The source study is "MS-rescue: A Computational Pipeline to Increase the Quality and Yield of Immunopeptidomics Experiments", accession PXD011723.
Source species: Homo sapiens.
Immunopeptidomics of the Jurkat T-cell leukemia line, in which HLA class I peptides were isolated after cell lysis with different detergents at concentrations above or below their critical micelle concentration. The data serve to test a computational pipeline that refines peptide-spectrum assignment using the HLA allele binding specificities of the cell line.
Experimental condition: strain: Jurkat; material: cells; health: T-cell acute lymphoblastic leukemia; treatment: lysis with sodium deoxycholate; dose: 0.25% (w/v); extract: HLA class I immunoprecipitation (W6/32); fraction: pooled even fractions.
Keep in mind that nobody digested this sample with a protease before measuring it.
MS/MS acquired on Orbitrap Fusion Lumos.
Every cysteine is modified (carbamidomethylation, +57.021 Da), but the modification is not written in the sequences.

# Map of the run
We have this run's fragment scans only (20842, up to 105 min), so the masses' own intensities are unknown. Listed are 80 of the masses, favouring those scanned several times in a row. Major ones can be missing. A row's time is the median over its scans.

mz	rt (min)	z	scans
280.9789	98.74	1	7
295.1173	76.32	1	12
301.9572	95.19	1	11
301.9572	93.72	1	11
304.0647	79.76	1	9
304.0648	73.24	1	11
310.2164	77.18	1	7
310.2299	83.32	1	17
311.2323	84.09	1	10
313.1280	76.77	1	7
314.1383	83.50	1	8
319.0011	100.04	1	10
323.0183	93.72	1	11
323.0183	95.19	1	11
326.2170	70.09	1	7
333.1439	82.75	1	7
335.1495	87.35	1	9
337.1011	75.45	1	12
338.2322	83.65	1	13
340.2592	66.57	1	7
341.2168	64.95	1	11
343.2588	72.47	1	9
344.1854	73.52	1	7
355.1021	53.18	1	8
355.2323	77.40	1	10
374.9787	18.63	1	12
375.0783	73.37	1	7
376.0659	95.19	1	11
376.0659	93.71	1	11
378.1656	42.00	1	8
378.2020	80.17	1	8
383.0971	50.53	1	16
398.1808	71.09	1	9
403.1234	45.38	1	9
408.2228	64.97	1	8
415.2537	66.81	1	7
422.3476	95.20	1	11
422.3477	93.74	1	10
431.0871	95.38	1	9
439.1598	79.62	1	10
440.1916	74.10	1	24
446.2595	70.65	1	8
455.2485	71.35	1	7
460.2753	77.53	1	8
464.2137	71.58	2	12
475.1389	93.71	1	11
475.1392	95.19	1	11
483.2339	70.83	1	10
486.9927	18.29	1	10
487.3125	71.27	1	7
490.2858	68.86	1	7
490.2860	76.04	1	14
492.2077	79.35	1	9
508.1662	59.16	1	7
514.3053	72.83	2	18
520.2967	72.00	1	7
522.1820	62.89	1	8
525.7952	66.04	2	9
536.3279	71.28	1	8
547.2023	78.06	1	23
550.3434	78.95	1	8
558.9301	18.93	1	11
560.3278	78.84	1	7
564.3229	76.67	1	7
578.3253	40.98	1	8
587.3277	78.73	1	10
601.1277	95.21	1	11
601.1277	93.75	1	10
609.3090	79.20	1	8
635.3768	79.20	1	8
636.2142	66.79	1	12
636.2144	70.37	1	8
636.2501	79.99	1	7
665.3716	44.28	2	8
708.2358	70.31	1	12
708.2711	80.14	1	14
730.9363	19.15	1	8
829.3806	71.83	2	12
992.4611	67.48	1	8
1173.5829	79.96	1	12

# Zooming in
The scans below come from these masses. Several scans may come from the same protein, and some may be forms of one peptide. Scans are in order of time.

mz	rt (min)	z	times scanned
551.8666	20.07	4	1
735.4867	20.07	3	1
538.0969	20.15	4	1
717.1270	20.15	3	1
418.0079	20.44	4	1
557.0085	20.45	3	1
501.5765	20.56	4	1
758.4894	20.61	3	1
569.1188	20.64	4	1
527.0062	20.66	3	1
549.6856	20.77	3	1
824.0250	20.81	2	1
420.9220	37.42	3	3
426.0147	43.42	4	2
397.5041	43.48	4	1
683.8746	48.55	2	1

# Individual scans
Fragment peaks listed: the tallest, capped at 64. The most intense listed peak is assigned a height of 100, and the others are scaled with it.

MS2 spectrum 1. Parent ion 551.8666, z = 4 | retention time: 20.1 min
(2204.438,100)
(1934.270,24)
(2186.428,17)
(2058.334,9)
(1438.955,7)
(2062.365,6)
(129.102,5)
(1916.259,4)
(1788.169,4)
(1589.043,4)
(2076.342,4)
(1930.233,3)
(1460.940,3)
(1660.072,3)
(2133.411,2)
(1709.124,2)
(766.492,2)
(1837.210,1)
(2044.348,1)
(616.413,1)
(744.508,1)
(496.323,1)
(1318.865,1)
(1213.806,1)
Identified fragments:
- y6, 616.41
- y7 +K, 744.51
- y12, 1213.81
- y14 +PK, 1438.96
- y17 +AAK, 1709.12
- y18 +K, 1837.21
- y19 +P, 1934.27
- y20 +K, 2062.37
- y21 +A, 2133.41
- b5, 496.32
- b8 +AAK, 766.49
- b15, 1460.94
- b16 +K, 1589.04
- b17 +A, 1660.07
- b20 +AAK, 1930.23
- b21 +K, 2058.33
- y1-H2O, 129.10
- p, 2204.44
Peptide candidates:
1. AAKPKAAKPKAAKAKKAAAKKK (very high, 98%)

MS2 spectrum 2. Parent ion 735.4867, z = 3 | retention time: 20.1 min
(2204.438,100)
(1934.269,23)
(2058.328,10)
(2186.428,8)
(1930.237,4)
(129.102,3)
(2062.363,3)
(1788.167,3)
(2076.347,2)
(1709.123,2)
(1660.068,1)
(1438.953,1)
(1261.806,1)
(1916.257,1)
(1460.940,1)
Same neutral mass as scan 1, at another charge and at about the same time. Shared peaks include scan 1's b15, b17, b20, b21, y14, y17, y19 and y20.
Identified fragments:
- y14, 1438.95
- y17 +AAK, 1709.12
- y19 +PK, 1934.27
- y20 +K, 2062.36
- b13, 1261.81
- b15 +AK, 1460.94
- b17 +KA, 1660.07
- b20 +AAK, 1930.24
- b21 +K, 2058.33
- y1-H2O, 129.10
- p, 2204.44
Peptide candidates:
1. AAKPKAAKPKAAKAKKAAAKKK (high, 85%)
2. KAAKPKAAKPKAAKAKKAAAKK (very low, 5%)

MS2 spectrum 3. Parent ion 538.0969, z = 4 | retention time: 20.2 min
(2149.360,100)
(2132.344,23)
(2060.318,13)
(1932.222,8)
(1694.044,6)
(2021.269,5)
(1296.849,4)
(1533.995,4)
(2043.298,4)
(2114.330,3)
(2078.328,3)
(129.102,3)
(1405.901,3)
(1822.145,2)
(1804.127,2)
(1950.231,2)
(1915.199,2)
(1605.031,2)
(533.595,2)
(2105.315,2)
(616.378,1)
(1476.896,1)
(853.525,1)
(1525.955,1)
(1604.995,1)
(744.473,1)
Identified fragments:
- y7, 616.38
- y8 +K, 744.47
- y13, 1296.85
- y16 +GAT, 1525.96
- y18 +PA, 1694.04
- y19 +K, 1822.15
- y20 +K, 1950.23
- y21 +A, 2021.27
- b9, 853.53
- b14, 1405.90
- b15 +K, 1534.00
- b16 +A, 1605.03
- b19 +AGA, 1804.13
- b20 +K, 1932.22
- b21 +K, 2060.32
- b20-NH3, 1915.20
- b21-NH3, 2043.30
- p-H2O(4+), 533.60
- p, 2149.36
Peptide candidates:
1. KAKKPAGATPKKAKKAAGAKKA (very high, 99%)

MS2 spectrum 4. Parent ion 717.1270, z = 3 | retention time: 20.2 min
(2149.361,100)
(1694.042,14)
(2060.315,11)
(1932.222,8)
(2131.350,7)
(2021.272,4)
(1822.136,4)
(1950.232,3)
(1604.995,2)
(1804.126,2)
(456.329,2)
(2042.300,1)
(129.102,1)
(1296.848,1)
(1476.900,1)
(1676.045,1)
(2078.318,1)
Same neutral mass as scan 3, in a different charge state and at about the same time. Recurring here: that scan's b19, b20, b21, y13, y18, y19, y20 and y21.
Identified fragments:
- y13, 1296.85
- y18, 1694.04
- y19 +K, 1822.14
- y20 +K, 1950.23
- y21 +A, 2021.27
- b4, 456.33
- b19, 1804.13
- b20 +K, 1932.22
- b21 +K, 2060.32
- b21-H2O, 2042.30
- p, 2149.36
Peptide candidates:
1. KAKKPAGATPKKAKKAAGAKKA (high, 85%)
2. something unlisted (very low, 15%)

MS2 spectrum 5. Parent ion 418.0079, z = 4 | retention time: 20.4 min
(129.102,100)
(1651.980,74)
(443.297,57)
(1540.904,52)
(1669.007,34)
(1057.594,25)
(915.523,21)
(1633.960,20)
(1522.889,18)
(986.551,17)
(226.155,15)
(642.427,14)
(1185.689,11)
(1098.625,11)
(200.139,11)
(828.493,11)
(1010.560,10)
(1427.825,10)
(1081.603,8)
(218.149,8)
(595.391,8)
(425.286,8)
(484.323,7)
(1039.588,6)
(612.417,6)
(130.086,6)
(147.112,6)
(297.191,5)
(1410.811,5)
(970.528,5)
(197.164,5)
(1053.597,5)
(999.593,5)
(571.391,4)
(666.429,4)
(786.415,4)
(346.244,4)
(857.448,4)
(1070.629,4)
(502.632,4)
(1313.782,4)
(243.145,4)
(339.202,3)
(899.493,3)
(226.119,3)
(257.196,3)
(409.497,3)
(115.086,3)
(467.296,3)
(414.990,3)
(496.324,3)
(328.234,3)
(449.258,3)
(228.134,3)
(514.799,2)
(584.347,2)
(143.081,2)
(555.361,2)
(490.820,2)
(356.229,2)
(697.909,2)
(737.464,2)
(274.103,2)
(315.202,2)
Identified fragments:
- y1 +K, 147.11
- y2 +A, 218.15
- y3 +K, 346.24
- y4 +P, 443.30
- y5 +K, 571.39
- y6 +A, 642.43
- y8 +GE, 828.49
- y9 +S, 915.52
- y10 +A, 986.55
- y11 +A, 1057.59
- y12 +K, 1185.69
- y13 +K, 1313.78
- y14 +N, 1427.83
- y15 +L, 1540.90
- b3 +KLN, 356.23
- b4 +K, 484.32
- b5 +K, 612.42
- b11, 1098.63
- b15, 1522.89
- y1-H2O, 129.10
- y1-NH3, 130.09
- y2-H2O, 200.14
- y4-H2O, 425.29
- y9-H2O(2+), 449.26
- y11-H2O, 1039.59
- y12-H2O(2+), 584.35
- y14-NH3, 1410.81
- b3-NH3, 339.20
- b4-NH3, 467.30
- b5-NH3, 595.39
- b6-NH3, 666.43
- b7-NH3, 737.46
- b10-NH3, 1010.56
- b11-NH3, 1081.60
- a3, 328.23
- a11, 1070.63
- p, 1669.01
- int(AA-CO), 115.09
- int(AA), 143.08
- int(KP), 226.16
- int(LN), 228.13
- int(NK), 243.15
- int(KK), 257.20
- int(SGE), 274.10
- int(AKP), 297.19
Peptide candidates:
1. KLNKKAASGEAKPKAK (very high, 99%)

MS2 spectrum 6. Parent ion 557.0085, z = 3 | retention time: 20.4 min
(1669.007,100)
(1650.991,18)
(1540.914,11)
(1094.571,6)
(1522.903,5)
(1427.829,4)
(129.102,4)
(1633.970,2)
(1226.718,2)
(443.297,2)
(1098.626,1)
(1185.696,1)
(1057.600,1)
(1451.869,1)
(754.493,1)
The same neutral mass as scan 5, in a different charge state and at about the same time. The peaks in common include that scan's b11, b15, y4, y11, y12, y14 and y15.
Identified fragments:
- y4, 443.30
- y11, 1057.60
- y12 +K, 1185.70
- y14 +NK, 1427.83
- y15 +L, 1540.91
- b7, 754.49
- b11, 1098.63
- b12 +K, 1226.72
- b14 +PK, 1451.87
- b15 +A, 1522.90
- y1-H2O, 129.10
- p, 1669.01
Peptide candidates:
1. KLNKKAASGEAKPKAK (very high, 99%)

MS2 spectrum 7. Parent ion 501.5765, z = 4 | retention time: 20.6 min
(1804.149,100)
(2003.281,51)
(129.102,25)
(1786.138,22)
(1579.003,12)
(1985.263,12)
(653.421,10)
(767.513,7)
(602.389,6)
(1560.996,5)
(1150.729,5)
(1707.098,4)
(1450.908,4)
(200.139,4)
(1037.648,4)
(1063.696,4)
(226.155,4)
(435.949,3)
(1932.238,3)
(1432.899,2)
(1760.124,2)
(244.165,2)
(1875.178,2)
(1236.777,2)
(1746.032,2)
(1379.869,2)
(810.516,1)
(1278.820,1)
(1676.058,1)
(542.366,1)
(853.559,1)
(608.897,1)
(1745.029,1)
Identified fragments:
- y2 +PK, 244.17
- y5 +AVK, 542.37
- y7 +PK, 767.51
- y10 +PAK, 1063.70
- y11 +S, 1150.73
- y12 +K, 1278.82
- y13 +T, 1379.87
- y14 +A, 1450.91
- y15 +K, 1579.00
- y16 +K, 1707.10
- y17 +P, 1804.15
- y18 +K, 1932.24
- b2 +AK, 200.14
- b8, 853.56
- b10 +SP, 1037.65
- b12 +AK, 1236.78
- b17, 1760.12
- y1-H2O, 129.10
- y2-H2O, 226.16
- y14-H2O, 1432.90
- y15-H2O, 1561.00
- y17-H2O, 1786.14
- p, 2003.28
Peptide candidates:
1. AKPKKATKSPAKPKAVKPK (very high, 99%)

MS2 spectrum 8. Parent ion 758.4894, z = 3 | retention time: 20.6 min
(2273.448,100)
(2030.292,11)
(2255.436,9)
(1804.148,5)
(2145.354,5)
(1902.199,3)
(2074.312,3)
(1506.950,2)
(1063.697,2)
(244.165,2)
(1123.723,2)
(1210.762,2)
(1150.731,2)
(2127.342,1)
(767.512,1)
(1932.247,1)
Against scan 7, the neutral mass is about 270.17 Da heavier. The peaks in common include scan 7's y2, y7, y10, y11, y17 and y18. Moved by the same mass: that scan's b8 to 1123.72 (b11 here), b12 to 1506.95 (b15 here), b17 to 2030.29 (b20 here).
Identified fragments:
- y2 +PK, 244.17
- y7, 767.51
- y10 +PAK, 1063.70
- y11 +S, 1150.73
- y17, 1804.15
- y18 +K, 1932.25
- y20 +AA, 2074.31
- y21 +A, 2145.35
- b11, 1123.72
- b12 +S, 1210.76
- b15 +PAK, 1506.95
- b19, 1902.20
- b20 +K, 2030.29
- b21 +P, 2127.34
- p, 2273.45
Peptide candidates:
1. KAAAKPKKATKSPAKPKAVKPK (high, 90%)

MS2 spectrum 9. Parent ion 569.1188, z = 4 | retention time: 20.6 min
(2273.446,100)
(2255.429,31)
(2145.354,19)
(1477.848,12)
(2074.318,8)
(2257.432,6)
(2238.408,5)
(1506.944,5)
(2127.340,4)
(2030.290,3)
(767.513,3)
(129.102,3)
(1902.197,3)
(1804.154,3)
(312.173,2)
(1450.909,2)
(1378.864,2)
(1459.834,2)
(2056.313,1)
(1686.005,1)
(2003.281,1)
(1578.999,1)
The same neutral mass as scan 8, at another charge and at about the same time. The peaks in common include that scan's b15, b19, b20, b21, y7, y17, y20 and y21.
Identified fragments:
- y7, 767.51
- y14, 1450.91
- y15 +K, 1579.00
- y17 +PK, 1804.15
- y19 +AK, 2003.28
- y20 +A, 2074.32
- y21 +A, 2145.35
- b15, 1506.94
- b19, 1902.20
- b20 +K, 2030.29
- b21 +P, 2127.34
- y1-H2O, 129.10
- y20-H2O, 2056.31
- p, 2273.45
Peptide candidates:
1. KAAAKPKKATKSPAKPKAVKPK (very high, 99%)

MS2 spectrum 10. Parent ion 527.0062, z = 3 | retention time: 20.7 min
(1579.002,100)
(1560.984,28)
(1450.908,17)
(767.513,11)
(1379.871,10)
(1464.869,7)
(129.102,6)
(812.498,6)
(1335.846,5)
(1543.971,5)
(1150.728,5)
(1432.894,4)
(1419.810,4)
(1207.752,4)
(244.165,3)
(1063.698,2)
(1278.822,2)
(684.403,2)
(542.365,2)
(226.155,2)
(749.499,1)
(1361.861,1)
Compared with scan 7, the neutral mass is about 424.28 Da lighter. Shared peaks include that scan's y2, y5, y7, y10, y11, y12, y13 and y14. Moved by the same mass: scan 7's b12 to 812.50 (b8 here), b17 to 1335.85 (b13 here).
Identified fragments:
- y2 +PK, 244.17
- y5 +AVK, 542.37
- y7 +PK, 767.51
- y10 +PAK, 1063.70
- y11 +S, 1150.73
- y12 +K, 1278.82
- y13 +T, 1379.87
- y14 +A, 1450.91
- b7, 684.40
- b8 +K, 812.50
- b12, 1207.75
- b13 +K, 1335.85
- b14 +P, 1432.89
- y1-H2O, 129.10
- y2-H2O, 226.16
- y13-H2O, 1361.86
- p, 1579.00
Peptide candidates:
1. KATKSPAKPKAVKPK (very high, 99%)

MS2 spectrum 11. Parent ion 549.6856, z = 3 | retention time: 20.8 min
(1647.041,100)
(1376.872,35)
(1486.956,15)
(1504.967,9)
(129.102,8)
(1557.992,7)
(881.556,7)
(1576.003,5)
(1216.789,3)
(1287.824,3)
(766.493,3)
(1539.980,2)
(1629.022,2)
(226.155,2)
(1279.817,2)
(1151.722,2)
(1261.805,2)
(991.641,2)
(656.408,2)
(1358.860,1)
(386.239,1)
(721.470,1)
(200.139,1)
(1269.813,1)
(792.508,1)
Identified fragments:
- y4, 386.24
- y7 +AAK, 656.41
- y9 +PK, 881.56
- y12 +AAK, 1151.72
- y13 +K, 1279.82
- y14 +P, 1376.87
- y15 +K, 1504.97
- y16 +A, 1576.00
- b8, 766.49
- b10 +PK, 991.64
- b13 +AAK, 1261.81
- b14 +P, 1358.86
- b15 +K, 1486.96
- b16 +A, 1557.99
- b16-H2O, 1539.98
- p, 1647.04
- int(AK), 200.14
- int(KP), 226.16
Peptide candidates:
1. AAKPKAAKPKAAKPKAA (very high, 99%)

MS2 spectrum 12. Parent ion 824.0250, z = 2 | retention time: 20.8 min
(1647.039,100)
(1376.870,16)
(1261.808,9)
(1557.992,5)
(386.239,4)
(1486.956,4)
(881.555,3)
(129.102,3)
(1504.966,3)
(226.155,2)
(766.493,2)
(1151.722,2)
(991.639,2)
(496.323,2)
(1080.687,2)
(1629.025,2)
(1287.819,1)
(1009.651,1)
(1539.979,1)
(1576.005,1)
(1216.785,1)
Same neutral mass as scan 11, in a different charge state and at about the same time. Recurring here: scan 11's b15, b16, y4, y9, y12, y14, y15 and y16.
Identified fragments:
- y4, 386.24
- y9, 881.56
- y10 +K, 1009.65
- y11 +A, 1080.69
- y12 +A, 1151.72
- y14 +PK, 1376.87
- y15 +K, 1504.97
- y16 +A, 1576.01
- b5, 496.32
- b8 +AAK, 766.49
- b10 +PK, 991.64
- b13 +AAK, 1261.81
- b15 +PK, 1486.96
- b16 +A, 1557.99
- b16-H2O, 1539.98
- p, 1647.04
Peptide candidates:
1. AAKPKAAKPKAAKPKAA (very high, 99%)

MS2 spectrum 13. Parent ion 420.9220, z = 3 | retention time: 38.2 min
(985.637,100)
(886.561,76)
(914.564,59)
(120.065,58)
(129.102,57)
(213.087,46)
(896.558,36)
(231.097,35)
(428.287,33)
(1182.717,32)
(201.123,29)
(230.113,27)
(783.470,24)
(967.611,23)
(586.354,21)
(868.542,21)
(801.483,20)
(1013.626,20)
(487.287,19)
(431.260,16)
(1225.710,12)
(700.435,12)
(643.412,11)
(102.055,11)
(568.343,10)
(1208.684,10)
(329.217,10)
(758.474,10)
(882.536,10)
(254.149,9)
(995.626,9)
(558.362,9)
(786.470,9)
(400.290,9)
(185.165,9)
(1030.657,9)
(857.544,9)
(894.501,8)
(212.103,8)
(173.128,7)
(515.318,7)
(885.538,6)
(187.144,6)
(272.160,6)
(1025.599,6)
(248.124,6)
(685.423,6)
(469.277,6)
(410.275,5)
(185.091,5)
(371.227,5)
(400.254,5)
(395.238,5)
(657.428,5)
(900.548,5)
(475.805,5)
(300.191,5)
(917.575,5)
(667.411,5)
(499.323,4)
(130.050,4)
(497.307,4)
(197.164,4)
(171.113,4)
Identified fragments:
- y1 +T, 120.07
- y2 +Q, 248.12
- b3 +KSL, 329.22
- b4 +V, 428.29
- b5 +S, 515.32
- b6 +K, 643.41
- b7 +G, 700.44
- b8 +T, 801.48
- b9 +L, 914.56
- b10 +V, 1013.63
- y1-H2O, 102.06
- y2-H2O, 230.11
- y2-NH3, 231.10
- b4-H2O, 410.28
- b5-H2O, 497.31
- b8-H2O, 783.47
- b9-H2O, 896.56
- b10-H2O, 995.63
- a4, 400.29
- a10, 985.64
- int(GTL-H2O), 254.15
- int(GTL), 272.16
- int(SLV), 300.19
- int(GTLV), 371.23
- int(KGTL), 400.25
Peptide candidates:
1. KSLVSKGTLVQT (very high, 99%)

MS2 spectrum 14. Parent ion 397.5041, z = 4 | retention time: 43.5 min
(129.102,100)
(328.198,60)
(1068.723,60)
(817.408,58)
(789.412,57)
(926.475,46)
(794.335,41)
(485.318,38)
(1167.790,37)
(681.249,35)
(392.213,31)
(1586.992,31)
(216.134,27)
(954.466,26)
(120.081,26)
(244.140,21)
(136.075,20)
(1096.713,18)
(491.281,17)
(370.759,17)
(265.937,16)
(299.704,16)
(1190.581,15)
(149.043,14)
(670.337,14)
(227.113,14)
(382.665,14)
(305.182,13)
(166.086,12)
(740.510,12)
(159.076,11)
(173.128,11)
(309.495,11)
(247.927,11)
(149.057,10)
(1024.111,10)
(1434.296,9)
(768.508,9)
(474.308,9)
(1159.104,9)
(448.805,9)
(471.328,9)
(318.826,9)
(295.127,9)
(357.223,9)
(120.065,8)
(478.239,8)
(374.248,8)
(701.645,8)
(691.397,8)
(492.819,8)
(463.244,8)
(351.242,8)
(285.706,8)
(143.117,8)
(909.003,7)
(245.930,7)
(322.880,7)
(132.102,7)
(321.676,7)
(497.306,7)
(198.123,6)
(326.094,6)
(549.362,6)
Identified fragments:
- y1 +T, 120.07
- y3 +KG, 305.18
- y4 +S, 392.21
- y5 +V, 491.28
- y7 +SL, 691.40
- b2 +SR, 244.14
- b3 +I, 357.22
- b4 +K, 485.32
- b5(2+) +L, 299.70
- b7 +GL, 768.51
- b8(2+) +K, 448.81
- b10 +SL, 1096.71
- y2-H2O, 159.08
- b2-NH3, 227.11
- a7, 740.51
- a10, 1068.72
- p, 1586.99
Peptide candidates:
1. SRIKLGLKSLVSKGT (low, 50%)
2. SRIKLGIKSLVSKGT (low, 50%)

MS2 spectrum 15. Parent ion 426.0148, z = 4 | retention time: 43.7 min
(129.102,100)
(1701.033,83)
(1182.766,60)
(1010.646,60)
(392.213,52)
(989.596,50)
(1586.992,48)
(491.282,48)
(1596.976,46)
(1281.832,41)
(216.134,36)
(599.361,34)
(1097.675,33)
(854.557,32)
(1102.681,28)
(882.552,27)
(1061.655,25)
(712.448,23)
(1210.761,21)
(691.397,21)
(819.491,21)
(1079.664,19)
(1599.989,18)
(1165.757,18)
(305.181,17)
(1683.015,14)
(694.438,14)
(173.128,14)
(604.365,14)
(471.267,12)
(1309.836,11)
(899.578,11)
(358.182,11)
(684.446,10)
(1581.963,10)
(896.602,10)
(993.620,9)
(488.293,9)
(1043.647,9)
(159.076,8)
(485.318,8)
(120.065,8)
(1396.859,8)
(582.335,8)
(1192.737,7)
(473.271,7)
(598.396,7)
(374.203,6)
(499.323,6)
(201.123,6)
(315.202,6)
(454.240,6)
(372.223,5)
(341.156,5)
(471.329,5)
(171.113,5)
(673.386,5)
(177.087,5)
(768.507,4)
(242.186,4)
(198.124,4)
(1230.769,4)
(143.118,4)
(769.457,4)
Identified fragments:
- y1 +T, 120.07
- y2 +G, 177.09
- y3 +K, 305.18
- y4 +S, 392.21
- y5 +V, 491.28
- y6 +L, 604.37
- y7 +S, 691.40
- y8 +K, 819.49
- y10 +GL, 989.60
- y11 +L, 1102.68
- y12 +K, 1230.77
- y15 +SRI, 1586.99
- b3 +NSR, 358.18
- b4 +I, 471.27
- b5 +K, 599.36
- b6 +L, 712.45
- b8 +GL, 882.55
- b9 +K, 1010.65
- b10 +S, 1097.68
- b11 +L, 1210.76
- b12 +V, 1309.84
- b13 +S, 1396.86
- b15 +KG, 1581.96
- y2-H2O, 159.08
- y4-H2O, 374.20
- y5-H2O, 473.27
- y7-H2O, 673.39
- b3-NH3, 341.16
- b4-NH3, 454.24
- b5-NH3, 582.34
- b6-H2O, 694.44
- b9-NH3, 993.62
- b10-H2O, 1079.66
- a6, 684.45
- a8, 854.56
- a11, 1182.77
- a12, 1281.83
- p, 1701.03
- int(LG-CO), 143.12
- int(LG), 171.11
- int(SL-CO), 173.13
- int(KS-H2O), 198.12
- int(SL), 201.12
- int(KS), 216.13
- int(IK), 242.19
- int(VSK), 315.20
- int(VSKG), 372.22
- int(SRIK), 485.32
Peptide candidates:
1. NSRIKLGLKSLVSKGT (low, 50%)
2. NSRIKLGIKSLVSKGT (low, 50%)

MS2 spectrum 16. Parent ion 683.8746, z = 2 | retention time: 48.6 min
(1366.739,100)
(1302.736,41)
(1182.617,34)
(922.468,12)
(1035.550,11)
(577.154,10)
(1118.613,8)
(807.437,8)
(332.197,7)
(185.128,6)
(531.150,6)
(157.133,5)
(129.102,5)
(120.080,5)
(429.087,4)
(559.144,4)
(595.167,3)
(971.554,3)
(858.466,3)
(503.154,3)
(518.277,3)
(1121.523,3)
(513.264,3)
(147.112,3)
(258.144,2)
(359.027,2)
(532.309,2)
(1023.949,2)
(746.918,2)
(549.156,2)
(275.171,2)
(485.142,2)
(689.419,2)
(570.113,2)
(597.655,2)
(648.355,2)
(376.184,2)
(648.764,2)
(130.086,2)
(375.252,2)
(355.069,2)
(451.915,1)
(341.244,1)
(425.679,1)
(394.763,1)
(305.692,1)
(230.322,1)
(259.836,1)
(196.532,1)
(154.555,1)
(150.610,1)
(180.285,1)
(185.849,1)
Identified fragments:
- y1 +K, 147.11
- y2 +Q, 275.17
- y5 +GSL, 532.31
- y7 +KM[Oxidation], 807.44
- y8 +D, 922.47
- y9 +L, 1035.55
- y9(2+), 518.28
- y10 +F, 1182.62
- y11(2+) +L, 648.36
- b2 +AL, 185.13
- b3 +F, 332.20
- y1-H2O, 129.10
- y1-NH3, 130.09
- y2-NH3, 258.14
- y8-CH4SO, 858.47
- y9-CH4SO, 971.55
- y10-CH4SO, 1118.61
- a2, 157.13
- p, 1366.74
- int(FLD), 376.18
- Imm-F, 120.08
Peptide candidates:
1. ALFLDKM[Oxidation]GSLQK (very high, 99%)

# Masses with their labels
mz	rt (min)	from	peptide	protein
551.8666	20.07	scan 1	AAKPKAAKPKAAKAKKAAAKKK	H1-5
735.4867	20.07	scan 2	AAKPKAAKPKAAKAKKAAAKKK	H1-5
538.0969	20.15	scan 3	KAKKPAGATPKKAKKAAGAKKA	H1-5
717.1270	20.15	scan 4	KAKKPAGATPKKAKKAAGAKKA	H1-5
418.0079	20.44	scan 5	KLNKKAASGEAKPKAK	H1-5 (or a close relative)
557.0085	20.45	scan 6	KLNKKAASGEAKPKAK	H1-5 (or a close relative)
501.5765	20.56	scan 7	AKPKKATKSPAKPKAVKPK	H1-5
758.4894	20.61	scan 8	KAAAKPKKATKSPAKPKAVKPK	H1-5
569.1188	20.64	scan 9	KAAAKPKKATKSPAKPKAVKPK	H1-5
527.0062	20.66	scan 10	KATKSPAKPKAVKPK	H1-5
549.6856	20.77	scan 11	AAKPKAAKPKAAKPKAA	H1-5
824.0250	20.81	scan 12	AAKPKAAKPKAAKPKAA	H1-5
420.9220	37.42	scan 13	KSLVSKGTLVQT	H1-5 (or a close relative)
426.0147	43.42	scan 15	NSRIKLGLKSLVSKGT (I or L uncertain)	H1-5 (or a close relative)
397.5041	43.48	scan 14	SRIKLGLKSLVSKGT (I or L uncertain)	H1-5 (or a close relative)
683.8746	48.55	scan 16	ALFLDKM[Oxidation]GSLQK	EDRF1

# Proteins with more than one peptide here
- Scans 1, 2, 3, 4, 5, 6, 7, 8, 9, 10, 11, 12, 13, 14 and 15: 10 peptides of Histone H1.5 (H1-5, P16401). These scans cover residues 80-99, 109-124, 130-151 and 178-226 of its 226 residues. 4 of the peptides could also come from a close relative.